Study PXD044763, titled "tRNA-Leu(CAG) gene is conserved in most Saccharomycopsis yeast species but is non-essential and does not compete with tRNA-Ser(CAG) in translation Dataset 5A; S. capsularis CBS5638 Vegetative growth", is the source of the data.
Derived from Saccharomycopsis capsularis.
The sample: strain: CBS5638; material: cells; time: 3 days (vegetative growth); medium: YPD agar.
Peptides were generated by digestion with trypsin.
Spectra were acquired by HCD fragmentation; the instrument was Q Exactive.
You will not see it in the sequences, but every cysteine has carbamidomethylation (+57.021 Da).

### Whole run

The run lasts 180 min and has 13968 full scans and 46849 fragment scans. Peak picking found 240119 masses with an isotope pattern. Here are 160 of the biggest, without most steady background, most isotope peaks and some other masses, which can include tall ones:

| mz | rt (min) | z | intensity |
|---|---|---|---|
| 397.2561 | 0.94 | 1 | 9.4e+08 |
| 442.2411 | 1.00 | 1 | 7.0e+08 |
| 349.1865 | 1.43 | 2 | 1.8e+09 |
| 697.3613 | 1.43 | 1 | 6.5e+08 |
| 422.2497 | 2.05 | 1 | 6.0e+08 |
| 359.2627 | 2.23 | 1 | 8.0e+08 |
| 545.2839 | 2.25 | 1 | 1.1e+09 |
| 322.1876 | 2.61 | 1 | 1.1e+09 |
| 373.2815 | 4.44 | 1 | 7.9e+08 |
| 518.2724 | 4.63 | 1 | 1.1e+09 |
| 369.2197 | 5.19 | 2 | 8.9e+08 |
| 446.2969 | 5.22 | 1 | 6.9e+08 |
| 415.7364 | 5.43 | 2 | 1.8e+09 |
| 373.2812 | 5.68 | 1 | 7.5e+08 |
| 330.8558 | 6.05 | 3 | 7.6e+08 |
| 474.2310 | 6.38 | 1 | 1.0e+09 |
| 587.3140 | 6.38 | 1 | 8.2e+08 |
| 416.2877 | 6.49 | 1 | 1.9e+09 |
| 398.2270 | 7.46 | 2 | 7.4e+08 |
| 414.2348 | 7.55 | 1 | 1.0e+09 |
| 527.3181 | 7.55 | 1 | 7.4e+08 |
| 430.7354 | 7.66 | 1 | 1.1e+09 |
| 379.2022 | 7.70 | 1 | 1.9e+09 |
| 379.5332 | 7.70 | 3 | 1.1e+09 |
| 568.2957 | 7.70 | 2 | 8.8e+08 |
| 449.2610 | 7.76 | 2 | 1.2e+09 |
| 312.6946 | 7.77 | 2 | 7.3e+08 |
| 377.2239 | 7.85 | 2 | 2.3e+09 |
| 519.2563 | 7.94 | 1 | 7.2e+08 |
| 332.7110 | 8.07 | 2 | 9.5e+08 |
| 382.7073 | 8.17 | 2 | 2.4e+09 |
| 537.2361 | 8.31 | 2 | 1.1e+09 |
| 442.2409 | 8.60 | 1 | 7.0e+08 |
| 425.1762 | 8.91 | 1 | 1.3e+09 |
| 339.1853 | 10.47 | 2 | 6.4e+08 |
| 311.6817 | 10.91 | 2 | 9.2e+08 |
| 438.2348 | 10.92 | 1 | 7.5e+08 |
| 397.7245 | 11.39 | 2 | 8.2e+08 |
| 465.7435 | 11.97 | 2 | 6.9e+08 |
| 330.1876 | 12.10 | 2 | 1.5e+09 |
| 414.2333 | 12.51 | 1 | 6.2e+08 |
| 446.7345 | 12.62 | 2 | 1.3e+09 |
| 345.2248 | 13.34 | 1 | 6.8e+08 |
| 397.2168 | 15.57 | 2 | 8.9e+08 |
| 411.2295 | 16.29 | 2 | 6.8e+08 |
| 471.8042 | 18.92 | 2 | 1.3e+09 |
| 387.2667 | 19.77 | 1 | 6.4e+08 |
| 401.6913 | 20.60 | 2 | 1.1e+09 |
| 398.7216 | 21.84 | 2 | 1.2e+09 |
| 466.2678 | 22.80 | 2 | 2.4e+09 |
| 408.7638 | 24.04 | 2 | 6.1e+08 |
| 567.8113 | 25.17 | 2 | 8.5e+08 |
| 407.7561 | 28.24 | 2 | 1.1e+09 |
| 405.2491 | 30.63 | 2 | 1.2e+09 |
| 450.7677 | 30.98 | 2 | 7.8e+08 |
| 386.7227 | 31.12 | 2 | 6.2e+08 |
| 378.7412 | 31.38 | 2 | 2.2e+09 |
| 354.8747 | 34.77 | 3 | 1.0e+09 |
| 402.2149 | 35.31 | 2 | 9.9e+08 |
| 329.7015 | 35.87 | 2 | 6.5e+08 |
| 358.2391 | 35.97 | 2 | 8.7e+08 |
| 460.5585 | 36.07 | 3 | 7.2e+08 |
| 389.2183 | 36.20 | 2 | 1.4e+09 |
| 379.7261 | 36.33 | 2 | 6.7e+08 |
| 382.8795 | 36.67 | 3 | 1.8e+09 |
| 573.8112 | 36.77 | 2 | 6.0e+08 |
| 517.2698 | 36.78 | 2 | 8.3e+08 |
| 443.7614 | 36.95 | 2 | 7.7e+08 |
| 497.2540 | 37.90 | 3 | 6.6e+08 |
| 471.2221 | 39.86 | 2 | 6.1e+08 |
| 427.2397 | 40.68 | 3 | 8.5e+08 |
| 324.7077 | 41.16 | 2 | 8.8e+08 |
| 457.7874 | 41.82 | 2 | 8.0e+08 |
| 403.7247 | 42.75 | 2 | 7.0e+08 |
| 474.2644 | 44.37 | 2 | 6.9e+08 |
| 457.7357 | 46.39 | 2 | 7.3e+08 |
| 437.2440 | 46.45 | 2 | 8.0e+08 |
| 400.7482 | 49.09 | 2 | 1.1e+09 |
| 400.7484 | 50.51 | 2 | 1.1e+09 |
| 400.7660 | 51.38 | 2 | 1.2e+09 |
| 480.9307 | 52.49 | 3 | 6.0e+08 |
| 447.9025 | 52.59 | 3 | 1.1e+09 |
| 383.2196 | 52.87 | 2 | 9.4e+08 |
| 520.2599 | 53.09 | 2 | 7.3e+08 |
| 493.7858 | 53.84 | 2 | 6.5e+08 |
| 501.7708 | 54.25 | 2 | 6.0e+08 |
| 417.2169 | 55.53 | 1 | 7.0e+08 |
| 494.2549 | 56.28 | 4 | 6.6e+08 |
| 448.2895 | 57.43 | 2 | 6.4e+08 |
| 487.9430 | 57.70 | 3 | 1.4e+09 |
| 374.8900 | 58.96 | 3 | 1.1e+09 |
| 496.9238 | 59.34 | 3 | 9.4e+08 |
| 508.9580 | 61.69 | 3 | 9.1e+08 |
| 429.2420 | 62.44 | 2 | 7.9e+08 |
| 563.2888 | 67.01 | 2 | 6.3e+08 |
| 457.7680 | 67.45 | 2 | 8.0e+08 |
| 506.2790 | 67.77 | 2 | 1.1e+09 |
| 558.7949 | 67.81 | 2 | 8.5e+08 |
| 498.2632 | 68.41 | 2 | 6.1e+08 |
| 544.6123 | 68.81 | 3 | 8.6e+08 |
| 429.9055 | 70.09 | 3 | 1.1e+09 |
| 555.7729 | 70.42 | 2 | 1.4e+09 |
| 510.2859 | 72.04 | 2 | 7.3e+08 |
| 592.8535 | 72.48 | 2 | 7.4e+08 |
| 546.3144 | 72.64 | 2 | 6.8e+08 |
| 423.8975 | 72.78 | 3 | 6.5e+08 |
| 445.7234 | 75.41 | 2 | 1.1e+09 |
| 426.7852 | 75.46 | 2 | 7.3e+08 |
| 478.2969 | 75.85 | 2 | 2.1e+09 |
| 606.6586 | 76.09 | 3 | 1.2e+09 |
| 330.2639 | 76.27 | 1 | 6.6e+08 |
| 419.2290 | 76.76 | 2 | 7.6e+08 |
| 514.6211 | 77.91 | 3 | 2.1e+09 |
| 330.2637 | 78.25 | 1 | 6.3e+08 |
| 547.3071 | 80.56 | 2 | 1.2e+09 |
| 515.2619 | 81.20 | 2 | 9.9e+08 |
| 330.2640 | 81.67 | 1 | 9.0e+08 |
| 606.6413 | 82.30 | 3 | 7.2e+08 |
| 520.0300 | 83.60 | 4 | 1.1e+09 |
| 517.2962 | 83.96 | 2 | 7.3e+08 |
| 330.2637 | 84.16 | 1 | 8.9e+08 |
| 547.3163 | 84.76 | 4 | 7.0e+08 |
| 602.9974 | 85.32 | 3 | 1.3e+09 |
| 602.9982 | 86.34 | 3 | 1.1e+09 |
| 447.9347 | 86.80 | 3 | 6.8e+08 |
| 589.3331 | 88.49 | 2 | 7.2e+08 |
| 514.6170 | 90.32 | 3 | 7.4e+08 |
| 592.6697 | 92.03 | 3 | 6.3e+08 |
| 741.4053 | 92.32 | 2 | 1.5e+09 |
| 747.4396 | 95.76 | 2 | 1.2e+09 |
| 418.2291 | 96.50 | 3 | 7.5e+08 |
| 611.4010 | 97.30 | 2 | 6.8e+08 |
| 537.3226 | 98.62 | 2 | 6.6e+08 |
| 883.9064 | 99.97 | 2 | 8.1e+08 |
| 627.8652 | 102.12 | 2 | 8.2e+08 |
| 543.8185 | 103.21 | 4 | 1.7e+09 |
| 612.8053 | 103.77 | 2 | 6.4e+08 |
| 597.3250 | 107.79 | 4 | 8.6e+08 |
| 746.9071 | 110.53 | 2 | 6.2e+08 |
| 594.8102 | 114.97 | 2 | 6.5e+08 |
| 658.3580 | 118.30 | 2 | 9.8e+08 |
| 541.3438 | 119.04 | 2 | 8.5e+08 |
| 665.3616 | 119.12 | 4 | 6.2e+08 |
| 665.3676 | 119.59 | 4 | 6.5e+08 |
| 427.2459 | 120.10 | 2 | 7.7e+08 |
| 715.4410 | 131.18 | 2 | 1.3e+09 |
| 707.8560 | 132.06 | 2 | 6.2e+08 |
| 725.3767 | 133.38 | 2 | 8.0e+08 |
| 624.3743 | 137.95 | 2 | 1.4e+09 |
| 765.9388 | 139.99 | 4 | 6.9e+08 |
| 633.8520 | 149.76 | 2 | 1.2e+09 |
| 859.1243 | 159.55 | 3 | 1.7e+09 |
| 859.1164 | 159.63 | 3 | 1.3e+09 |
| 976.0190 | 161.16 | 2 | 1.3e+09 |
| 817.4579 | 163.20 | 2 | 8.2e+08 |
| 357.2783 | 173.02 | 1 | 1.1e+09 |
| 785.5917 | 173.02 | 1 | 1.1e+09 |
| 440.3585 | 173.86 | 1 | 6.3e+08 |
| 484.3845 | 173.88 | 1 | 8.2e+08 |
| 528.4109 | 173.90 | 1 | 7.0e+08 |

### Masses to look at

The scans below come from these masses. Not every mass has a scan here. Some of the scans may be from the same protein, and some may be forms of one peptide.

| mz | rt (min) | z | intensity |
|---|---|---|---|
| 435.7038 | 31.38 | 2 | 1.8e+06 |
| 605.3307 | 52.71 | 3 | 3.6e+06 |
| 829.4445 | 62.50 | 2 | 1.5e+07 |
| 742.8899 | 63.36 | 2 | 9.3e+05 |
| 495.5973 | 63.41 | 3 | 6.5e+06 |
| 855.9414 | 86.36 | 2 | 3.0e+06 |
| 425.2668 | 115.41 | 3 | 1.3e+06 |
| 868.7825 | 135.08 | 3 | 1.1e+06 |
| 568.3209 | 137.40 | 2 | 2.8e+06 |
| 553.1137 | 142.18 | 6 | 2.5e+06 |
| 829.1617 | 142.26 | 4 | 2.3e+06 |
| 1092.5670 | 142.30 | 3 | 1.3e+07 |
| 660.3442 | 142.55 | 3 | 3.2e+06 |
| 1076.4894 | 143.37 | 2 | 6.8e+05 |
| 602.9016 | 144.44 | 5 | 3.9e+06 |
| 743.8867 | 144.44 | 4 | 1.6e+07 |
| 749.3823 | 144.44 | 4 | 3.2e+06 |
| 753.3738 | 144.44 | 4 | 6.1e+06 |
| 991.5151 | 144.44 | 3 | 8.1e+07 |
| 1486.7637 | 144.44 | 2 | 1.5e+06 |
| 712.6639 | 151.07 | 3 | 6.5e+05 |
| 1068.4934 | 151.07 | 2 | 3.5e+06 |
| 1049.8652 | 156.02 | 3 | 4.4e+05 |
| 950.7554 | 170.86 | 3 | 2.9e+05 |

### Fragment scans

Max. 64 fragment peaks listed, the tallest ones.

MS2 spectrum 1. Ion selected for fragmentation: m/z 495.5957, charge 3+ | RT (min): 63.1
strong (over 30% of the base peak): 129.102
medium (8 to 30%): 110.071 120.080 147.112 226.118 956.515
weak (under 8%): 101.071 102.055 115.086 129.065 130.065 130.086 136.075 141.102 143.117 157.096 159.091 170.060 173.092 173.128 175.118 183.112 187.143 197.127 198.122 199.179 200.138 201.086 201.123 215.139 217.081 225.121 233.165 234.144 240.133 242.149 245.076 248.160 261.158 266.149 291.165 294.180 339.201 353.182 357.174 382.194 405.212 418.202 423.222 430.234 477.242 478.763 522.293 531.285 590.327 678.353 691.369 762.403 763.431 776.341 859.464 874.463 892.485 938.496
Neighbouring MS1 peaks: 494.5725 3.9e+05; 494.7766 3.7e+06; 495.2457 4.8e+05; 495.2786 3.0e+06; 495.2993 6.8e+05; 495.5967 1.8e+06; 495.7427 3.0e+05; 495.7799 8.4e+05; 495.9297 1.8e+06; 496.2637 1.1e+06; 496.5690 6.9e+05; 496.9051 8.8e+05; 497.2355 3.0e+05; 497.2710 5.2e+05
Top candidate: GVDEKPPATLWGSK
Probability: 99%
Protein: Actin-related protein 2/3 complex subunit (DASC09_019070, A0AAV5QJ23, Saccharomycopsis crataegensis)
Annotation:
* 129.102 = a2
* 147.112 = y1
* 956.515 = y9
* 130.086 = y1-NH3
* 157.096 = b2
* 478.763 = y9++
* 187.143 = int(TL-CO)
* 159.091 = Imm-W
* 477.242 = y4
* 215.139 = int(TL)
* 859.464 = y8
* 197.127 = int(TL-H2O)
* 291.165 = y3
* 102.055 = Imm-E
* 234.144 = y2
* 173.092 = int(AT)
* 938.496 = y9-H2O
* 217.081 = int(DE-CO)
* 353.182 = b7-H2O++
* 691.369 = y6
* 430.234 = y8++
* 266.149 = int(PPA)
* 590.327 = y5
* 245.076 = int(DE)

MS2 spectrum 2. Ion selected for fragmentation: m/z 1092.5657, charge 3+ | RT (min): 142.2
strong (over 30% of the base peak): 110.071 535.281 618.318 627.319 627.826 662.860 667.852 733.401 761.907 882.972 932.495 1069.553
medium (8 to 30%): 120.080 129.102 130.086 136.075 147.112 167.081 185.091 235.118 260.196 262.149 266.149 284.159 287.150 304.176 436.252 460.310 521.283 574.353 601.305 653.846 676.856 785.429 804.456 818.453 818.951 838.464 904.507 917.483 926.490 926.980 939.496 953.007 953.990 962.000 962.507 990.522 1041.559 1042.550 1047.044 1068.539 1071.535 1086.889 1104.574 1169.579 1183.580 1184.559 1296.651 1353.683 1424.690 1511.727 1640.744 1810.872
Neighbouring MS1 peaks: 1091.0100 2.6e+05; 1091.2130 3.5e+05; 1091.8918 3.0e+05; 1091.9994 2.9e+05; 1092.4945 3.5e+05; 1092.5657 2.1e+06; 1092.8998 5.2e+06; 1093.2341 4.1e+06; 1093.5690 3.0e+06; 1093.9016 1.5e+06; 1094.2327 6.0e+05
Top candidate: FRAPEALFHPSVLGLESAGIDETTYNSILK
Probability: 99%
Protein: Actin (act1, Q9P3W8, Saccharomycopsis capsularis)
Annotation:
* 1069.553 = b9
* 110.071 = Imm-H
* 932.495 = b8
* 667.852 = b12-H2O++
* 761.907 = b14++
* 535.281 = b9++
* 618.318 = b11-H2O++
* 733.401 = b13++
* 882.972 = b16++
* 627.826 = b11++ isotope
* 627.319 = b11++
* 1353.683 = y12
* 990.522 = b19++
* 676.856 = b12++
* 818.951 = b15++ isotope
* 1183.580 = y10
* 1041.559 = a9
* 260.196 = y2
* 818.453 = b15++
* 287.150 = b2-NH3
* 120.080 = Imm-F
* 953.007 = b18-H2O++
* 785.429 = b7
* 917.483 = b17-H2O++
* 147.112 = y1
* 926.490 = b17++
* 136.075 = Imm-Y
* 284.159 = int(PSV)
* 1104.574 = b21++
* 167.081 = int(PS-H2O)
* 129.102 = y1-H2O
* 185.091 = int(PS)
* 130.086 = y1-NH3
* 962.507 = y18++
* 939.496 = y8
* 1068.539 = y9
* 235.118 = int(HP)
* 304.176 = b2
* 460.310 = y4
* 1810.872 = y17
* 266.149 = int(PSV-H2O)
* 574.353 = y5
* 1047.044 = b20++
* 1296.651 = y11
* 601.305 = b5
* 1086.889 = precursor-NH3+++
* 962.000 = b18++
* 838.464 = y7
* 953.990 = y18-NH3++

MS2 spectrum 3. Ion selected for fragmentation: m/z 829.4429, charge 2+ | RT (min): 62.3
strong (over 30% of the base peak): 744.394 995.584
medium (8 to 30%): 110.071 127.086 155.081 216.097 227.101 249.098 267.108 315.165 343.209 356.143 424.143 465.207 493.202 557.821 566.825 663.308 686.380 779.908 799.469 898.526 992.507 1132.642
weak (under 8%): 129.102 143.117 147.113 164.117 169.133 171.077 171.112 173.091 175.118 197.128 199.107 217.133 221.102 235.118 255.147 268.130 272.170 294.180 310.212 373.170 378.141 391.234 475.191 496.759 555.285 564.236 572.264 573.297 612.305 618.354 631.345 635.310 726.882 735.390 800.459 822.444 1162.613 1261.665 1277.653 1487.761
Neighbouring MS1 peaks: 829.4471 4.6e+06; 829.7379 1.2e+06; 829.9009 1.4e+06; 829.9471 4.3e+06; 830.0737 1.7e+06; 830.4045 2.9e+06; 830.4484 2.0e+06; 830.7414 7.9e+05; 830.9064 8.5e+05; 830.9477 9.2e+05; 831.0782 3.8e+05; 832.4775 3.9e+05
Top candidate: VAPEEHPVLLTEAPR
Probability: 90%
Protein: Actin (act1, Q9P3W8, Saccharomycopsis capsularis)
Annotation:
* 995.584 = y9
* 744.394 = y13++
* 356.143 = int(PEE)
* 110.071 = Imm-H
* 493.202 = int(PEEH)
* 227.101 = int(PE)
* 557.821 = y10-H2O++
* 267.108 = int(EH)
* 1132.642 = y10
* 343.209 = y3
* 663.308 = b6
* 566.825 = y10++
* 799.469 = y7
* 686.380 = y6
* 779.908 = y14++
* 249.098 = int(EH-H2O)
* 898.526 = y8
* 635.310 = a6
* 573.297 = y5
* 199.107 = int(PE-CO)
* 255.147 = y2-NH3
* 272.170 = y2
* 391.234 = y7-H2O++
* 175.118 = y1
* 143.117 = a2
* 197.128 = int(PV)
* 169.133 = int(PV-CO)
* 235.118 = int(HP)
* 1487.761 = y13
* 555.285 = y5-H2O
* 310.212 = int(PVL)
* 631.345 = y11++
* 171.112 = b2
* 735.390 = y13-H2O++

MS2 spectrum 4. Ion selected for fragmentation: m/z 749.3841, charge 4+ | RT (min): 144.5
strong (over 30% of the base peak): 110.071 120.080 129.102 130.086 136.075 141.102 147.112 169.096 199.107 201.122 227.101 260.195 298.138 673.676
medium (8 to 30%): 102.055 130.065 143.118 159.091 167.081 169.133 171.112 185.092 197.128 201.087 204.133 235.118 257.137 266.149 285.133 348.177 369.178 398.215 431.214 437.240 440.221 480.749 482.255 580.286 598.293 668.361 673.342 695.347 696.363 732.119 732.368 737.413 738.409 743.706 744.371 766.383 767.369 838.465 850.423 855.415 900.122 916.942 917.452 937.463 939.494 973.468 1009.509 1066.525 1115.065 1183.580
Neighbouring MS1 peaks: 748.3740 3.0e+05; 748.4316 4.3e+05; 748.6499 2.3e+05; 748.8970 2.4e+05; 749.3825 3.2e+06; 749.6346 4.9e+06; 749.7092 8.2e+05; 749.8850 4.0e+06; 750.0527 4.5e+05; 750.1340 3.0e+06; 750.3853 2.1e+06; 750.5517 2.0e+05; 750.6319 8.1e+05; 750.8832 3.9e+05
Top candidate: APEALFHPSVLGLESAGIDETTYNSILK plus a sodium ion in place of a proton (+21.982 Da), site not determined
Probability: 40%
Protein: Actin (act1, Q9P3W8, Saccharomycopsis capsularis), if the peptide is right
Annotation:
* 110.071 = Imm-H
* 141.102 = a2
* 169.096 = b2
* 129.102 = y1-H2O
* 147.112 = y1
* 298.138 = b3
* 201.122 = int(SI)
* 136.075 = Imm-Y
* 227.101 = int(PE)
* 130.086 = y1-NH3
* 120.080 = Imm-F
* 199.107 = int(PE-CO)
* 260.195 = y2
* 1115.065 = y21++
* 917.452 = y17++ isotope
* 102.055 = Imm-E
* 285.133 = int(FH)
* 185.092 = int(PS)
* 695.347 = int(PEALFH)
* 143.118 = int(LG-CO)
* 167.081 = int(PS-H2O)
* 201.087 = int(EA)
* 767.369 = y14++
* 916.942 = y17++
* 369.178 = b4
* 257.137 = int(FH-CO)
* 235.118 = int(HP)
* 838.465 = y7
* 398.215 = int(LFH)
* 737.413 = y6
* 1066.525 = y20++
* 171.112 = int(LG)
* 482.255 = b5
* 766.383 = b7
* 1183.580 = y22++

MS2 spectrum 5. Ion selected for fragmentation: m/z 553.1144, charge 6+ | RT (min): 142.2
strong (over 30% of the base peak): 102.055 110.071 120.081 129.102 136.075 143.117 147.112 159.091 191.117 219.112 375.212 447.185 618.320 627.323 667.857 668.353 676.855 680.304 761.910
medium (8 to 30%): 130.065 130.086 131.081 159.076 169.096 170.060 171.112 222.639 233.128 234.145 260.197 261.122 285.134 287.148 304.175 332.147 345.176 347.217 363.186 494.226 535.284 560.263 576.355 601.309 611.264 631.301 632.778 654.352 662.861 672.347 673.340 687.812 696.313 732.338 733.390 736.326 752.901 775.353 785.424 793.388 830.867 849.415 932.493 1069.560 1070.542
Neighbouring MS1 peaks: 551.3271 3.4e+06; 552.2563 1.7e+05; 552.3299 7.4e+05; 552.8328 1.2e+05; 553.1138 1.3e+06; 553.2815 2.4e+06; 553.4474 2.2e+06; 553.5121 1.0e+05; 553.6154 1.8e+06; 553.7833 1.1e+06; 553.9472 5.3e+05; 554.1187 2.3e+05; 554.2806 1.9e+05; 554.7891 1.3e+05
Against scan 2, the neutral mass is about 37.97 Da heavier. Shared peaks include that scan's b9, b9++, b11++, b12++, b13++, b14++, y1 and y2.
Top candidate: FRAPEALFHPSVLGLESAGIDETTYNSILK, carrying a potassium ion in place of a proton (+37.956 Da) at an undetermined site
Probability: 90%
Protein: Actin (act1, Q9P3W8, Saccharomycopsis capsularis)
Annotation:
* 120.081 = Imm-F
* 761.910 = b14++
* 110.071 = Imm-H
* 102.055 = Imm-E
* 668.353 = b12-NH3++
* 676.855 = b12++
* 667.857 = b12-H2O++
* 136.075 = Imm-Y
* 129.102 = y1-H2O
* 375.212 = b3
* 627.323 = b11++
* 618.320 = b11-H2O++
* 147.112 = y1
* 143.117 = int(LG-CO)
* 130.086 = y1-NH3
* 932.493 = b8
* 131.081 = int(SA-CO)
* 287.148 = b2-NH3
* 304.175 = b2
* 775.353 = y14++
* 535.284 = b9++
* 696.313 = y12++
* 601.309 = b5
* 1069.560 = b9
* 347.217 = a3
* 830.867 = y15-H2O++
* 171.112 = int(LG)
* 169.096 = int(AP)
* 672.347 = b6
* 260.197 = y2
* 687.812 = y12-NH3++
* 159.076 = int(SA)
* 733.390 = b13++
* 611.264 = y10++
* 752.901 = b14-H2O++
* 285.134 = int(FH)
* 785.424 = b7

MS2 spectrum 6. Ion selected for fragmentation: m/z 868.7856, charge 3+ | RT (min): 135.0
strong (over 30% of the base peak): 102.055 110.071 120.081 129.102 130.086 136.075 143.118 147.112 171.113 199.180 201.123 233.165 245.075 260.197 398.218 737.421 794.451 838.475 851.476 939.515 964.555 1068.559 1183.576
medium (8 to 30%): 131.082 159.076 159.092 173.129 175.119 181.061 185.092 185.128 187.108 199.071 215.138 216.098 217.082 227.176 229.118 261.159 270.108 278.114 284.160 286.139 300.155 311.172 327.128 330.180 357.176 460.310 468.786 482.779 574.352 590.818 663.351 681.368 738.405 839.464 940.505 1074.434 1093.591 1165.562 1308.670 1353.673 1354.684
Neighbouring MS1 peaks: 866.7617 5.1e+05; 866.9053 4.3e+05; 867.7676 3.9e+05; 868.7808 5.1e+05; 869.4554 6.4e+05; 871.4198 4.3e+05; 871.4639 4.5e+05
Compared with scan 2, the neutral mass is about 671.34 Da lighter. Recurring here: scan 2's y2, y4, y5, y7, y8, y9, y10 and y12. Shifted by that mass, divided by the ion's charge: scan 2's b8 to 261.159 (b2 here), b9 to 398.218 (b3 here), b15++ to 482.779 (b9++ here), b17++ to 590.818 (b11++ here).
Top candidate: LFHPSVLGLESAGIDETTYNSILK
Probability: 99%
Protein: Actin (act1, Q9P3W8, Saccharomycopsis capsularis)
Annotation:
* 110.071 = Imm-H
* 143.118 = int(LG-CO)
* 120.081 = Imm-F
* 1183.576 = y10
* 398.218 = b3
* 851.476 = b8
* 147.112 = y1
* 737.421 = y6
* 136.075 = Imm-Y
* 129.102 = y1-H2O
* 171.113 = int(LG)
* 939.515 = y8
* 260.197 = y2
* 102.055 = Imm-E
* 199.180 = int(IL-CO)
* 964.555 = b9
* 233.165 = a2
* 838.475 = y7
* 794.451 = b7
* 201.123 = int(SI)
* 1068.559 = y9
* 245.075 = int(DE)
* 130.086 = y1-NH3
* 216.098 = int(SAG)
* 574.352 = y5
* 460.310 = y4
* 1093.591 = b10
* 199.071 = int(ES-H2O)
* 173.129 = int(SI-CO)
* 1308.670 = b13
* 227.176 = int(IL)
* 681.368 = b6
* 286.139 = int(GID)
* 261.159 = b2
* 284.160 = int(PSV)
* 217.082 = int(ES)
* 185.092 = int(PS)
* 229.118 = int(ID)
* 482.779 = b9++
* 159.076 = int(SA)
* 1354.684 = y12 isotope
* 300.155 = int(GLE)
* 1353.673 = y12
* 590.818 = b11++
* 1165.562 = y10-H2O
* 357.176 = int(AGID)
* 131.082 = int(SA-CO)
* 187.108 = int(SV)
* 278.114 = int(YN)
* 663.351 = b6-H2O

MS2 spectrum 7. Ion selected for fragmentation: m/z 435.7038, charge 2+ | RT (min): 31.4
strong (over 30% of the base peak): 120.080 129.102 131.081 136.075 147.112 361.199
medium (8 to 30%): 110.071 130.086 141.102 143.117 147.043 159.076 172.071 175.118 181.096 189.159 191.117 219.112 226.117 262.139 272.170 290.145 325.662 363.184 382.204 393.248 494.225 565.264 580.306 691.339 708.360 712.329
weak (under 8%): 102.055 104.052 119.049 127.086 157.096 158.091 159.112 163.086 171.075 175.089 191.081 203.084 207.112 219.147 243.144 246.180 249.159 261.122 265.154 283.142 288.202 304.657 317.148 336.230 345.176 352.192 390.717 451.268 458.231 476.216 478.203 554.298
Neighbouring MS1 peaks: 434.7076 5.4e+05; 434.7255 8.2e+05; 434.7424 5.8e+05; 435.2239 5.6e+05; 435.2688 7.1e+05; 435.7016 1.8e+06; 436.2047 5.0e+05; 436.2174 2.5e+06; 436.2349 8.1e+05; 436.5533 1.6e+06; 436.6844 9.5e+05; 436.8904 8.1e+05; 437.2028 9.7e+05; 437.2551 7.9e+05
Top candidate: SAFAMTDK
Probability: 99%
Protein: Acyl-CoA dehydrogenase (DASC09_033330, A0AAV5QMK2, Saccharomycopsis crataegensis)
Annotation:
* 120.080 = Imm-F
* 131.081 = a2
* 129.102 = y1-H2O
* 147.112 = y1
* 159.076 = b2
* 363.184 = y3
* 565.264 = y5
* 130.086 = y1-NH3
* 262.139 = y2
* 712.329 = y6
* 191.117 = int(AF-CO)
* 494.225 = y4
* 219.112 = int(AF)
* 104.052 = Imm-M
* 203.084 = int(AM)
* 476.216 = y4-H2O
* 345.176 = y3-H2O
* 175.089 = int(AM-CO)

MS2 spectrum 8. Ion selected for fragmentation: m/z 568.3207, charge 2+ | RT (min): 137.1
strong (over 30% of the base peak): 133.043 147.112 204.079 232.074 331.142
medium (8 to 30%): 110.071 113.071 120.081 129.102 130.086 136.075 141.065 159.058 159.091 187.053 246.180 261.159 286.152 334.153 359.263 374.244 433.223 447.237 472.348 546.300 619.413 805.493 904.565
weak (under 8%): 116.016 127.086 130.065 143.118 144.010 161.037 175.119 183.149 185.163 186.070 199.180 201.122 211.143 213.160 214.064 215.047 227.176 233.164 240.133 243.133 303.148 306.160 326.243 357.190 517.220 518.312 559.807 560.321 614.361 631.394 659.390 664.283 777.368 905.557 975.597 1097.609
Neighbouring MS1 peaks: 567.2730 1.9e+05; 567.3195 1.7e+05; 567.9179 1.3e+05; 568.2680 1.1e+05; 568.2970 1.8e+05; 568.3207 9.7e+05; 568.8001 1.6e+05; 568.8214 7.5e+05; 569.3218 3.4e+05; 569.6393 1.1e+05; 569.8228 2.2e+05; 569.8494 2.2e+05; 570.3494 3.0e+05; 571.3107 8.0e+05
Top candidate: CAVWFLLVK
Probability: 99%
Protein: Acyl-CoA dehydrogenase (DASC09_033330, A0AAV5QMK2, Saccharomycopsis crataegensis)
Annotation:
* 204.079 = a2
* 232.074 = b2
* 331.142 = b3
* 147.112 = y1
* 133.043 = a1
* 120.081 = Imm-F
* 129.102 = y1-H2O
* 334.153 = int(WF)
* 447.237 = int(WFL)
* 805.493 = y6
* 130.086 = y1-NH3
* 159.091 = Imm-W
* 433.223 = int(VWF)
* 246.180 = y2
* 286.152 = int(VW)
* 359.263 = y3
* 261.159 = int(FL)
* 472.348 = y4
* 619.413 = y5
* 374.244 = int(FLL)
* 904.565 = y7
* 306.160 = int(WF-CO)
* 199.180 = int(LL-CO)
* 560.321 = int(WFLL)
* 303.148 = a3
* 227.176 = int(LL)
* 214.064 = b2-H2O
* 233.164 = int(FL-CO)
* 213.160 = int(LV)
* 777.368 = b6
* 664.283 = b5
* 975.597 = y8
* 185.163 = int(LV-CO)
* 559.807 = precursor-NH3++
* 357.190 = int(AVW)
* 517.220 = b4
* 326.243 = int(LLV)

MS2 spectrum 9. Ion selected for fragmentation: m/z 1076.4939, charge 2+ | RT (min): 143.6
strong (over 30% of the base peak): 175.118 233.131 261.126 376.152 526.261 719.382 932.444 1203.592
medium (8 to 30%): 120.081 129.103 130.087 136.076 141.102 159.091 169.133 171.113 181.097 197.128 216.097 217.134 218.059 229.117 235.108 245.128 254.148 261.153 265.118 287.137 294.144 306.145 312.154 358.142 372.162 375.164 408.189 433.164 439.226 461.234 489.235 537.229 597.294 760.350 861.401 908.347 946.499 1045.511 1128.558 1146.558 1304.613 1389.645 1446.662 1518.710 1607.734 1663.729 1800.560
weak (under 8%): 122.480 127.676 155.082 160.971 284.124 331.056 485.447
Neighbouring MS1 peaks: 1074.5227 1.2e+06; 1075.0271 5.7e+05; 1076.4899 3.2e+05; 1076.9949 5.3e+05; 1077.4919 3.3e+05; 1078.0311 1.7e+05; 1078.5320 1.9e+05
Top candidate: M[+15.9949]LDLGCGWGTLATYASYTR
Probability: 99%
Protein: sphingolipid C(9)-methyltransferase (DASC09_027870, A0AAV5QLG9, Saccharomycopsis crataegensis)
Annotation:
* 261.126 = b2
* 376.152 = b3
* 1203.592 = y11
* 233.131 = a2
* 526.261 = y4
* 932.444 = y8
* 175.118 = y1
* 1045.511 = y9
* 312.154 = b3-CH4SO
* 861.401 = y7
* 197.128 = b2-CH4SO
* 597.294 = y5
* 760.350 = y6
* 136.076 = Imm-Y
* 1146.558 = y10
* 489.235 = b4
* 1446.662 = y13
* 358.142 = b3-H2O
* 1663.729 = y15
* 235.108 = int(YA)
* 1389.645 = y12
* 229.117 = int(LD)
* 171.113 = int(LG)
* 439.226 = y3
* 218.059 = int(GC)
* 159.091 = Imm-W
* 265.118 = int(TY)
* 1128.558 = y10-H2O

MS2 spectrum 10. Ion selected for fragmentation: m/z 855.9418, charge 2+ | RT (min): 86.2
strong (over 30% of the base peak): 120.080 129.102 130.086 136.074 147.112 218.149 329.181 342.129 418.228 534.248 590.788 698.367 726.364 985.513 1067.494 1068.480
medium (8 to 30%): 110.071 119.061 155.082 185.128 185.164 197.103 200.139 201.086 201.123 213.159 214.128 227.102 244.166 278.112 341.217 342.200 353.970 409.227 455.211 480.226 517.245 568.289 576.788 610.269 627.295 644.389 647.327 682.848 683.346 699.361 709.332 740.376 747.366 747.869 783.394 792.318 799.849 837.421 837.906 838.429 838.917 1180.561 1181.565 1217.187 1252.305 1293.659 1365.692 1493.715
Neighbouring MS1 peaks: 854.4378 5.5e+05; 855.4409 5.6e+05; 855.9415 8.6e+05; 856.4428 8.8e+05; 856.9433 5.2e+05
Top candidate: GRHEFVPEDLLAEAK
Probability: 99%
Protein: Proteasome core particle subunit alpha 7 (DASC09_046260, A0AAV5QRD8, Saccharomycopsis crataegensis)
Annotation:
* 726.364 = b6
* 218.149 = y2
* 590.788 = b10++
* 129.102 = y1-H2O
* 534.248 = b9++
* 147.112 = y1
* 1067.494 = b9
* 120.080 = Imm-F
* 342.129 = int(PED)
* 130.086 = y1-NH3
* 329.181 = y3-H2O
* 418.228 = y4
* 698.367 = a6
* 985.513 = y9
* 647.327 = b11++
* 1493.715 = b13
* 1181.565 = b10 isotope
* 683.346 = b12++ isotope
* 185.128 = int(LA)
* 682.848 = b12++
* 197.103 = b2-NH3
* 1180.561 = b10
* 214.128 = b2
* 627.295 = b5
* 201.123 = y2-NH3
* 227.102 = int(PE)
* 455.211 = int(PEDL)
* 480.226 = b4
* 644.389 = y6
* 110.071 = Imm-H
* 1293.659 = b11
* 610.269 = b5-NH3
* 201.086 = int(AE)
* 709.332 = b6-NH3
* 200.139 = y2-H2O
* 747.869 = b13++ isotope
* 342.200 = int(DLL)
* 740.376 = y13-H2O++
* 747.366 = b13++

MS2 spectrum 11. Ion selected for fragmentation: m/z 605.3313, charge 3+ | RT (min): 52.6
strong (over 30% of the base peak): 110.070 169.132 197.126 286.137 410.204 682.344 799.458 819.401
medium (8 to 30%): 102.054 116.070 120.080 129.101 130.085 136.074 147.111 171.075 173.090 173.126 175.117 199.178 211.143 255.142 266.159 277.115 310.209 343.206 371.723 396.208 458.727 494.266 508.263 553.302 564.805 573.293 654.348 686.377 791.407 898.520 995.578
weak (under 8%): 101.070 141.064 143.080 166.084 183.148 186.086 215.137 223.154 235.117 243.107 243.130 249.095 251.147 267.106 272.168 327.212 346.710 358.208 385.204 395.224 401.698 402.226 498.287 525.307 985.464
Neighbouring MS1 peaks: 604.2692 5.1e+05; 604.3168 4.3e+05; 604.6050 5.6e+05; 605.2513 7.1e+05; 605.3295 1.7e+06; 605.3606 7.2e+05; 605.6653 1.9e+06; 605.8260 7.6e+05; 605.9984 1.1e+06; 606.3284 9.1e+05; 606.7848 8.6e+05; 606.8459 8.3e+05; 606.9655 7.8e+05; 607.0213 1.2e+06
Relative to scan 3, this peptide measures about 156.10 Da heavier. Shared peaks include scan 3's y1, y2, y3, y5, y6, y7, y8 and y9. Moved by the same mass: scan 3's b2 to 327.212 (b3 here), b6 to 819.401 (b7 here).
Top candidate: RVAPEEHPVLLTEAPR
Probability: 99%
Protein: Actin (act1, Q9P3W8, Saccharomycopsis capsularis)
Annotation:
* 110.070 = Imm-H
* 682.344 = b6
* 169.132 = int(PV-CO)
* 410.204 = b7++
* 799.458 = y7
* 197.126 = int(PV)
* 819.401 = b7
* 573.293 = y5
* 995.578 = y9
* 686.377 = y6
* 553.302 = b5
* 120.080 = b2-NH3++
* 508.263 = b9++
* 791.407 = a7
* 654.348 = a6
* 255.142 = y2-NH3
* 458.727 = b8++
* 343.206 = y3
* 564.805 = b10++
* 310.209 = int(PVL)
* 898.520 = y8
* 175.117 = y1
* 102.054 = Imm-E
* 498.287 = y9++
* 525.307 = a5
* 272.168 = y2
* 235.117 = int(HP)
* 215.137 = int(LT)
* 249.095 = int(EH-H2O)
* 327.212 = b3
* 267.106 = int(EH)

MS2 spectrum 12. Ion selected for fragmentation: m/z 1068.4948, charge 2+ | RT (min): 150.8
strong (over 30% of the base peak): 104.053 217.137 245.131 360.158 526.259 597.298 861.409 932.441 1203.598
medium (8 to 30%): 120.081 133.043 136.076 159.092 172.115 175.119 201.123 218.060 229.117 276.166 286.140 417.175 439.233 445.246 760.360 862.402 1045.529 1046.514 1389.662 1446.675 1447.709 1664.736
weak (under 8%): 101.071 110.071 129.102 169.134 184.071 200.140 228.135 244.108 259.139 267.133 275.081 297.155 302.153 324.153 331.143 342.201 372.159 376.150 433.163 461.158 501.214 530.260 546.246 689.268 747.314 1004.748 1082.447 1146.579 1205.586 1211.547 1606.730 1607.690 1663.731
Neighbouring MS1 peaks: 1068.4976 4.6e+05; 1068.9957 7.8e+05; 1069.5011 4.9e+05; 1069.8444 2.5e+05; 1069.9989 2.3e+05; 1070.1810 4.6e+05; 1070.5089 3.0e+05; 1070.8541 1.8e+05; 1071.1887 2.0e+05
Relative to scan 9, the neutral mass is about 16.00 Da lighter. The peaks in common include scan 9's y6, y7, y8, y9, y10, y11, y12 and y15. Moved by the same mass: scan 9's b2 to 245.131, b3 to 360.158.
Top candidate: MLDLGCGWGTLATYASYTR
Probability: 99%
Protein: sphingolipid C(9)-methyltransferase (DASC09_027870, A0AAV5QLG9, Saccharomycopsis crataegensis)
Annotation:
* 360.158 = b3
* 217.137 = a2
* 1203.598 = y11
* 932.441 = y8
* 245.131 = b2
* 597.298 = y5
* 861.409 = y7
* 526.259 = y4
* 104.053 = Imm-M
* 1045.529 = y9
* 175.119 = y1
* 760.360 = y6
* 229.117 = int(LD)
* 439.233 = y3
* 286.140 = int(DLG)
* 201.123 = int(LD-CO)
* 276.166 = y2
* 136.076 = Imm-Y
* 159.092 = Imm-W
* 133.043 = Imm-C(cam)
* 218.060 = int(GC)
* 1664.736 = y15 isotope
* 1389.662 = y12
* 1663.731 = y15
* 1146.579 = y10
* 747.314 = b7
* 1606.730 = y14
* 331.143 = int(LGC)
* 530.260 = b5
* 461.158 = int(GCGW)
* 244.108 = int(GW)
* 259.139 = y2-NH3
* 275.081 = int(GCG)
* 342.201 = int(LDL)

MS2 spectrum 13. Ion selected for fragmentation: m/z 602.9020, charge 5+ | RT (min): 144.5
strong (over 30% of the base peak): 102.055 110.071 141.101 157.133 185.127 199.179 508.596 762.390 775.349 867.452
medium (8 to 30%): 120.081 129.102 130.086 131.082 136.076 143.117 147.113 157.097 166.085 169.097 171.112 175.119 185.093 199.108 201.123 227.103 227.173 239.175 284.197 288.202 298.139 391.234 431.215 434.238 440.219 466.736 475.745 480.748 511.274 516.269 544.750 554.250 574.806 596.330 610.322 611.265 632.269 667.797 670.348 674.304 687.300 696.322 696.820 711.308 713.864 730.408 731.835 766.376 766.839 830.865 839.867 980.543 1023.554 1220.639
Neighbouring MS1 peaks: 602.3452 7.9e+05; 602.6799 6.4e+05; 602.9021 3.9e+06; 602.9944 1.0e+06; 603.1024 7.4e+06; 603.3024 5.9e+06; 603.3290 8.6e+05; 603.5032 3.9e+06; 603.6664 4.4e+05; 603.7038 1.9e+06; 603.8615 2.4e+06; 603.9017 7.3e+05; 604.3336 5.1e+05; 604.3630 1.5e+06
Top candidate: APEALFHPSVLGLESAGIDETTYNSILK + a potassium ion in place of a proton (+37.956 Da) (site open)
Probability: 40%
Protein: Actin (act1, Q9P3W8, Saccharomycopsis capsularis), if the peptide is right
Annotation:
* 102.055 = Imm-E
* 775.349 = y14++
* 110.071 = Imm-H
* 141.101 = a2
* 298.139 = b3
* 475.745 = b9++
* 696.820 = y12++ isotope
* 696.322 = y12++
* 169.097 = b2
* 129.102 = y1-H2O
* 120.081 = Imm-F
* 147.113 = y1
* 830.865 = y15-H2O++
* 766.376 = b7
* 136.076 = Imm-Y
* 516.269 = b10-H2O++
* 731.835 = y13++
* 130.086 = y1-NH3
* 610.322 = b12++
* 766.839 = y14-NH3++
* 544.750 = y9-H2O++
* 839.867 = y15++
* 611.265 = y10++
* 466.736 = b9-H2O++

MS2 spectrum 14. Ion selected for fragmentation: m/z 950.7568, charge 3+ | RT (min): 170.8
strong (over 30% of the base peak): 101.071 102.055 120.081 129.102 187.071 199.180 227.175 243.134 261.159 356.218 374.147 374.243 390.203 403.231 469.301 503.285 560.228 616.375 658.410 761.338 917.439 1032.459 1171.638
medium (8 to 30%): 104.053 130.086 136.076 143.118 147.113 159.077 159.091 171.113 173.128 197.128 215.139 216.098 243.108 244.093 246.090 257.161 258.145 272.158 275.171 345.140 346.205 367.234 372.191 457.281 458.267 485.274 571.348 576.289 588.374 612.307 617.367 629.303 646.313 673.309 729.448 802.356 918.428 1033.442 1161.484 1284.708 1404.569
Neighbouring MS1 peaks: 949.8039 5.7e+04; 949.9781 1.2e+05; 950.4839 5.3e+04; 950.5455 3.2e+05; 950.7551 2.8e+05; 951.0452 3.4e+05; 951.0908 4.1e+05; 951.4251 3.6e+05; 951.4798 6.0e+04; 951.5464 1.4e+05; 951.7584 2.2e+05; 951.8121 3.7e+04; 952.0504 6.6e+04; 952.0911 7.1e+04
Top candidate: MNQWLEMEIGITGGEEDGVNNEAADK
Probability: 90%
Protein: Fructose-bisphosphate aldolase (DASC09_045880, A0AAV5QQR6, Saccharomycopsis crataegensis)
Annotation:
* 761.338 = y7
* 374.147 = b3
* 129.102 = y1-H2O
* 917.439 = y9
* 1032.459 = y10
* 101.071 = Imm-Q
* 560.228 = b4
* 102.055 = Imm-E
* 147.113 = y1
* 345.140 = int(TGGE)
* 673.309 = b5
* 104.053 = Imm-M
* 1404.569 = y14
* 130.086 = y1-NH3
* 216.098 = int(TGG)
* 246.090 = b2
* 1161.484 = y11
* 244.093 = int(GGE)
* 159.091 = Imm-W
* 802.356 = b6
* 272.158 = int(GIT)

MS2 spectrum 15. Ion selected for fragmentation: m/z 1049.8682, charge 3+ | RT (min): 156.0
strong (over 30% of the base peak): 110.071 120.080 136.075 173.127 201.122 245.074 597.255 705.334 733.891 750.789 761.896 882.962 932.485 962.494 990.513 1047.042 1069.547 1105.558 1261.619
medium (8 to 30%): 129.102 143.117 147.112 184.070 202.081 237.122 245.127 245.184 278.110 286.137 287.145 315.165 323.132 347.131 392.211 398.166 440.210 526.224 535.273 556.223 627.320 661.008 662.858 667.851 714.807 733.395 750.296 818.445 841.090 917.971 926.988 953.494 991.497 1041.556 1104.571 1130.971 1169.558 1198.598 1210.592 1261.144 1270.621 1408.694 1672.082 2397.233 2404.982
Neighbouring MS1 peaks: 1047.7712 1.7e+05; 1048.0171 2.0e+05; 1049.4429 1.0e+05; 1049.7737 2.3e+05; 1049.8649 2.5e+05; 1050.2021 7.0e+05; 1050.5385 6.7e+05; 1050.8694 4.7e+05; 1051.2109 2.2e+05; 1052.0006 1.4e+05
Against scan 2, the neutral mass is about 128.09 Da lighter. Shared peaks include scan 2's b11++, b13++, b14++, b15++, b16++, b19++, b20++ and b21++.
Top candidate: FRAPEALFHPSVLGLESAGIDETTYNSIL
Probability: 90%
Protein: Actin (act1, Q9P3W8, Saccharomycopsis capsularis)
Annotation:
* 136.075 = Imm-Y
* 990.513 = b19++
* 1069.547 = b9
* 932.485 = b8
* 882.962 = b16++
* 201.122 = int(SI)
* 173.127 = int(SI-CO)
* 110.071 = Imm-H
* 761.896 = b14++
* 1261.619 = b24-NH3++
* 120.080 = Imm-F
* 245.074 = int(DE)
* 1047.042 = b20++
* 818.445 = b15++
* 1261.144 = b24-H2O++
* 1104.571 = b21++
* 245.184 = y2
* 667.851 = b12-H2O++
* 278.110 = int(YN)
* 627.320 = b11++
* 535.273 = b9++
* 733.395 = b13++
* 202.081 = int(NS)
* 953.494 = b18-NH3++
* 287.145 = b2-NH3
* 1210.592 = b23-H2O++
* 917.971 = b17-NH3++
* 315.165 = int(NSI)
* 1408.694 = b26++
* 1041.556 = a9
* 184.070 = int(NS-H2O)
* 286.137 = int(GID)

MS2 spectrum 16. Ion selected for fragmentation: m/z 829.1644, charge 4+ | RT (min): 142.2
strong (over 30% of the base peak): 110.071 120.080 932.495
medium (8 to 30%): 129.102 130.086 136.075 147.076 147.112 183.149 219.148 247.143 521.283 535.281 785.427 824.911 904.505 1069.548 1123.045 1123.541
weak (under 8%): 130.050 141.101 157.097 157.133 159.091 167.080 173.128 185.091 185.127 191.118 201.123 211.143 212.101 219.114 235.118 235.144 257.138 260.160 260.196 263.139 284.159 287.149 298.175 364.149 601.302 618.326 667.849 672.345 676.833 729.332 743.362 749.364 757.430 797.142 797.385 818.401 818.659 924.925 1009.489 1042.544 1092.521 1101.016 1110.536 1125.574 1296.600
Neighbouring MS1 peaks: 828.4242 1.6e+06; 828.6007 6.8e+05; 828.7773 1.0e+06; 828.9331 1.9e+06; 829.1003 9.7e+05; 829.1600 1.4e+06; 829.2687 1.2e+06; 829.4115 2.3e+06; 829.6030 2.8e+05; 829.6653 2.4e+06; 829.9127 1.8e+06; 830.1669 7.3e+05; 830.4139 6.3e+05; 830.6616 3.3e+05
Top candidate: FRAPEALFHPSVLGLESAGIDETTYNSILK, carrying a calcium ion in place of two protons (+37.947 Da) at an undetermined site
Probability: 40%
Protein: Actin (act1, Q9P3W8, Saccharomycopsis capsularis), if the peptide is right
Annotation:
* 110.071 = Imm-H
* 120.080 = Imm-F
* 932.495 = b8
* 136.075 = Imm-Y
* 129.102 = y1-H2O
* 1123.541 = b21++
* 785.427 = b7
* 1069.548 = b9
* 147.112 = y1
* 535.281 = b9++
* 904.505 = a8
* 1123.045 = y21++
* 130.086 = y1-NH3
* 824.911 = precursor-NH3++++
* 749.364 = b21+++
* 284.159 = int(PSV)
* 185.091 = int(PS)
* 672.345 = b6
* 201.123 = int(SI)
* 667.849 = b12-H2O++
* 287.149 = b2-NH3
* 167.080 = int(PS-H2O)
* 235.118 = int(HP)
* 173.128 = int(SI-CO)
* 1009.489 = b19++
* 260.196 = y2
* 601.302 = b5
* 757.430 = a7
* 185.127 = int(AL)
* 157.133 = int(AL-CO)
* 924.925 = y17++
* 157.097 = int(PS-CO)

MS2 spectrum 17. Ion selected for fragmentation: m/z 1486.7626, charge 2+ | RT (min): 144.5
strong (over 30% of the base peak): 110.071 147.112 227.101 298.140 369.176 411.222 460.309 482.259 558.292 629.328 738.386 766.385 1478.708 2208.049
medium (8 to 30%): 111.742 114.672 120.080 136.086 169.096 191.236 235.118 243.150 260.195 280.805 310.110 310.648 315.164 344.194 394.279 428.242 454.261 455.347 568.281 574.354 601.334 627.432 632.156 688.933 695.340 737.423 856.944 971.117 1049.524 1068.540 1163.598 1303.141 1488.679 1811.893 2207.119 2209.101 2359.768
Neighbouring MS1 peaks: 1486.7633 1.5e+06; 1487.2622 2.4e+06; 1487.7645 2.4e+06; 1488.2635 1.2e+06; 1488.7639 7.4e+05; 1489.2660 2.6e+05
Against scan 2, the neutral mass is about 303.16 Da lighter. Shared peaks include that scan's y1, y2, y4, y5 and y9. Moved by the same mass: scan 2's b5 to 298.140 (b3 here), b7 to 482.259 (b5 here), b8 to 629.328 (b6 here), b9 to 766.385 (b7 here).
Top candidate: APEALFHPSVLGLESAGIDETTYNSILK
Probability: 90%
Protein: Actin (act1, Q9P3W8, Saccharomycopsis capsularis)
Annotation:
* 766.385 = b7
* 298.140 = b3
* 738.386 = a7
* 227.101 = int(PE)
* 110.071 = Imm-H
* 411.222 = int(PEAL)
* 369.176 = b4
* 558.292 = int(PEALF)
* 460.309 = y4
* 482.259 = b5
* 147.112 = y1
* 629.328 = b6
* 1068.540 = y9
* 1163.598 = y22-H2O++
* 1049.524 = b10
* 120.080 = Imm-F
* 454.261 = a5
* 315.164 = int(NSI)
* 2207.119 = y21
* 260.195 = y2
* 737.423 = y6
* 574.354 = y5
* 601.334 = a6
* 235.118 = int(HP)
* 169.096 = b2

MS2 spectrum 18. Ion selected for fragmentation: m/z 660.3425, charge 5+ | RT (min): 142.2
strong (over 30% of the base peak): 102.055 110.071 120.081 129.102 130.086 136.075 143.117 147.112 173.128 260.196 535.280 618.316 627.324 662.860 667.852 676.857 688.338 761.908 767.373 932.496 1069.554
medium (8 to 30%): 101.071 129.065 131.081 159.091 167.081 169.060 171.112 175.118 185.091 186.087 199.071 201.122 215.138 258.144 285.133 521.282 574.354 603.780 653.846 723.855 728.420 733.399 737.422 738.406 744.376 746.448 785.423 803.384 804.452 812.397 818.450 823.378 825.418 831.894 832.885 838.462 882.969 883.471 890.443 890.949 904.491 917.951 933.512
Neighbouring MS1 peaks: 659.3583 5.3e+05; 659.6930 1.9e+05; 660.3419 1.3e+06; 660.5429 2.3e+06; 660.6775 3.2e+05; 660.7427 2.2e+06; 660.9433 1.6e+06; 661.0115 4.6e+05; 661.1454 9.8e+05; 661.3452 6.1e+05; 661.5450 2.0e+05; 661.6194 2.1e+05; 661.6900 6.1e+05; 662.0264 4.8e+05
Relative to scan 2, this peptide measures about 22.00 Da heavier. Shared peaks include scan 2's b13++, b14++, b15++, b16++, y1, y2, y5 and y7.
Top candidate: FRAPEALFHPSVLGLESAGIDETTYNSILK plus a sodium ion in place of a proton (+21.982 Da), site not determined
Probability: 90%
Protein: Actin (act1, Q9P3W8, Saccharomycopsis capsularis)
Annotation:
* 761.908 = b14++
* 110.071 = Imm-H
* 120.081 = Imm-F
* 136.075 = Imm-Y
* 129.102 = y1-H2O
* 535.280 = b9++
* 627.324 = b11++
* 173.128 = int(SI-CO)
* 667.852 = b12-H2O++
* 102.055 = Imm-E
* 932.496 = b8
* 147.112 = y1
* 143.117 = int(LG-CO)
* 1069.554 = b9
* 130.086 = y1-NH3
* 676.857 = b12++
* 260.196 = y2
* 618.316 = b11-H2O++
* 688.338 = y12++
* 767.373 = y14++
* 818.450 = b15++
* 733.399 = b13++
* 201.122 = int(SI)
* 129.065 = int(AG)
* 171.112 = int(LG)
* 737.422 = y6
* 101.071 = int(AG-CO)
* 723.855 = y13++
* 831.894 = y15++
* 185.091 = int(PS)
* 574.354 = y5
* 838.462 = y7
* 823.378 = y15-NH3++
* 883.471 = b16++ isotope
* 785.423 = b7
* 285.133 = int(FH)
* 882.969 = b16++
* 167.081 = int(PS-H2O)

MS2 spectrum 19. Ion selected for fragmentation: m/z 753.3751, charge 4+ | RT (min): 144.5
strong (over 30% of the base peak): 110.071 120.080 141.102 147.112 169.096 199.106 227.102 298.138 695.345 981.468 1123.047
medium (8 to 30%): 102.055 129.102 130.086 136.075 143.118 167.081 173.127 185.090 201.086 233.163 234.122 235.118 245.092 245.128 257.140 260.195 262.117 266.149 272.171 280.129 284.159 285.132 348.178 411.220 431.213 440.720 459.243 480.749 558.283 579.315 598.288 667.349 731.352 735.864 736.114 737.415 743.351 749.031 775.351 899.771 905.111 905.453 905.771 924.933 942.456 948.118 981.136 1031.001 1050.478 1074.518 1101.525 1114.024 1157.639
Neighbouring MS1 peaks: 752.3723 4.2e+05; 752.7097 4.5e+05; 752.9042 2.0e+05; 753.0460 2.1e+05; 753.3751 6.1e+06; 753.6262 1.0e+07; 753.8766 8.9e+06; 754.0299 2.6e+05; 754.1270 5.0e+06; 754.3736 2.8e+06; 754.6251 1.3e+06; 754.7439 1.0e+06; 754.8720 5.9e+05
Top candidate: APEALFHPSVLGLESAGIDETTYNSILK, carrying a potassium ion in place of a proton (+37.956 Da) at an undetermined site
Probability: 40%
Protein: Actin (act1, Q9P3W8, Saccharomycopsis capsularis), if the peptide is right
Annotation:
* 110.071 = Imm-H
* 141.102 = a2
* 169.096 = b2
* 298.138 = b3
* 227.102 = int(PE)
* 120.080 = Imm-F
* 1123.047 = y21++
* 199.106 = int(PE-CO)
* 147.112 = y1
* 981.468 = y18++
* 695.345 = int(PEALFH)
* 905.453 = y25+++ isotope
* 285.132 = int(FH)
* 924.933 = y17++
* 129.102 = y1-H2O
* 185.090 = int(PS)
* 130.086 = y1-NH3
* 1114.024 = y21-H2O++
* 136.075 = Imm-Y
* 284.159 = int(PSV)
* 167.081 = int(PS-H2O)
* 411.220 = y7-NH3++
* 260.195 = y2
* 266.149 = int(PSV-H2O)
* 235.118 = int(HP)
* 201.086 = int(EA)
* 737.415 = y6
* 102.055 = Imm-E
* 280.129 = b3-H2O
* 948.118 = y26+++
* 257.140 = int(FH-CO)
* 775.351 = y14++
* 905.111 = y25+++
* 1074.518 = y20++
* 1031.001 = y19++

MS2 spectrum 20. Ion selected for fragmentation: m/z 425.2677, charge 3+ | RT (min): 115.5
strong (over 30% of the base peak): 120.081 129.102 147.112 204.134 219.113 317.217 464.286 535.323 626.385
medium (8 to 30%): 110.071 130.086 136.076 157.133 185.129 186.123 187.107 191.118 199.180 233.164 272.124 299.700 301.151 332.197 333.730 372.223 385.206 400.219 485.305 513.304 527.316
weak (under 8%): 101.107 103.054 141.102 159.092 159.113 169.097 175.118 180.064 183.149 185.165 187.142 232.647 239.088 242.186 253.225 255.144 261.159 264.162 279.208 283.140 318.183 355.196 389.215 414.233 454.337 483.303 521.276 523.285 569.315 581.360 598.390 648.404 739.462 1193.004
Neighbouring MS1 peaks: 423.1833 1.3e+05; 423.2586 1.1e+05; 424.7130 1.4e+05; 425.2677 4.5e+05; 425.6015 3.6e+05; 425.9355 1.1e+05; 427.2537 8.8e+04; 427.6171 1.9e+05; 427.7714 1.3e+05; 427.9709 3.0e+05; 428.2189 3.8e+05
Top candidate: unidentified

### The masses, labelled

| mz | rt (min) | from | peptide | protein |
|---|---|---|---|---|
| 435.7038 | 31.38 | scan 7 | SAFAMTDK | Acyl-CoA dehydrogenase (A0AAV5QMK2) |
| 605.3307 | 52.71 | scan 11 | RVAPEEHPVLLTEAPR | act1 |
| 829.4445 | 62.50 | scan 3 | VAPEEHPVLLTEAPR | act1 |
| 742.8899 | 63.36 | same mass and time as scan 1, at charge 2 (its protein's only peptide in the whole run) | GVDEKPPATLWGSK | Actin-related protein 2/3 complex subunit (A0AAV5QJ23) (rests on one peptide) |
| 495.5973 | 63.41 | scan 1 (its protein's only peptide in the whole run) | GVDEKPPATLWGSK | Actin-related protein 2/3 complex subunit (A0AAV5QJ23) (rests on one peptide) |
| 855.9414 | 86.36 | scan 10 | GRHEFVPEDLLAEAK | Proteasome core particle subunit alpha 7 (A0AAV5QRD8) |
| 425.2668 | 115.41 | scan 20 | unlabelled | - |
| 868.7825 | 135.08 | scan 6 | LFHPSVLGLESAGIDETTYNSILK | act1 |
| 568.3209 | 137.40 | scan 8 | CAVWFLLVK | Acyl-CoA dehydrogenase (A0AAV5QMK2) |
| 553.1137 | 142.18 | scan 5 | FRAPEALFHPSVLGLESAGIDETTYNSILK plus a potassium ion in place of a proton (+37.956 Da), site not determined | act1 |
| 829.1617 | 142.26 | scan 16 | FRAPEALFHPSVLGLESAGIDETTYNSILK with a calcium ion in place of two protons (+37.947 Da) (unlocalised) (only a guess) | act1, if the peptide is right |
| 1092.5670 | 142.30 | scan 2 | FRAPEALFHPSVLGLESAGIDETTYNSILK | act1 |
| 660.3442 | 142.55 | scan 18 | FRAPEALFHPSVLGLESAGIDETTYNSILK + a sodium ion in place of a proton (+21.982 Da) (site open) | act1 |
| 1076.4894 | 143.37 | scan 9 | M[+15.9949]LDLGCGWGTLATYASYTR | sphingolipid C(9)-methyltransferase (A0AAV5QLG9) |
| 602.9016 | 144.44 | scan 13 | APEALFHPSVLGLESAGIDETTYNSILK and a potassium ion in place of a proton (+37.956 Da), position not fixed by the fragments (only a guess) | act1, if the peptide is right |
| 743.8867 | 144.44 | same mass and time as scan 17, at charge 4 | APEALFHPSVLGLESAGIDETTYNSILK | act1 |
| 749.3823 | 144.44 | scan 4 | APEALFHPSVLGLESAGIDETTYNSILK plus a sodium ion in place of a proton (+21.982 Da), site not determined (only a guess) | act1, if the peptide is right |
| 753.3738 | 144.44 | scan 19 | APEALFHPSVLGLESAGIDETTYNSILK with a potassium ion in place of a proton (+37.956 Da); the site is not settled (only a guess) | act1, if the peptide is right |
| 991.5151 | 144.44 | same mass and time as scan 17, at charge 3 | APEALFHPSVLGLESAGIDETTYNSILK | act1 |
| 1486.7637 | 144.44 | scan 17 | APEALFHPSVLGLESAGIDETTYNSILK | act1 |
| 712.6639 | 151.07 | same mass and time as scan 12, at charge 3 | MLDLGCGWGTLATYASYTR | sphingolipid C(9)-methyltransferase (A0AAV5QLG9) |
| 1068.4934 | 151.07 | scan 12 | MLDLGCGWGTLATYASYTR | sphingolipid C(9)-methyltransferase (A0AAV5QLG9) |
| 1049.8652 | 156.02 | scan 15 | FRAPEALFHPSVLGLESAGIDETTYNSIL | act1 |
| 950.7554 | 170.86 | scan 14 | MNQWLEMEIGITGGEEDGVNNEAADK | Fructose-bisphosphate aldolase (A0AAV5QQR6) |

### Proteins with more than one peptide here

- Scans 2, 3, 5, 6, 11, 15, 17 and 18: 6 peptides of Actin (act1, Q9P3W8, Saccharomycopsis capsularis). These scans cover residues 63-78 and 223-252 of its 326 residues. Scans 4, 13, 16 and 19 may belong here too.
- Scans 7 and 8: 2 peptides of Acyl-CoA dehydrogenase (DASC09_033330, A0AAV5QMK2, Saccharomycopsis crataegensis). These scans cover residues 158-165 and 203-211 of its 467 residues.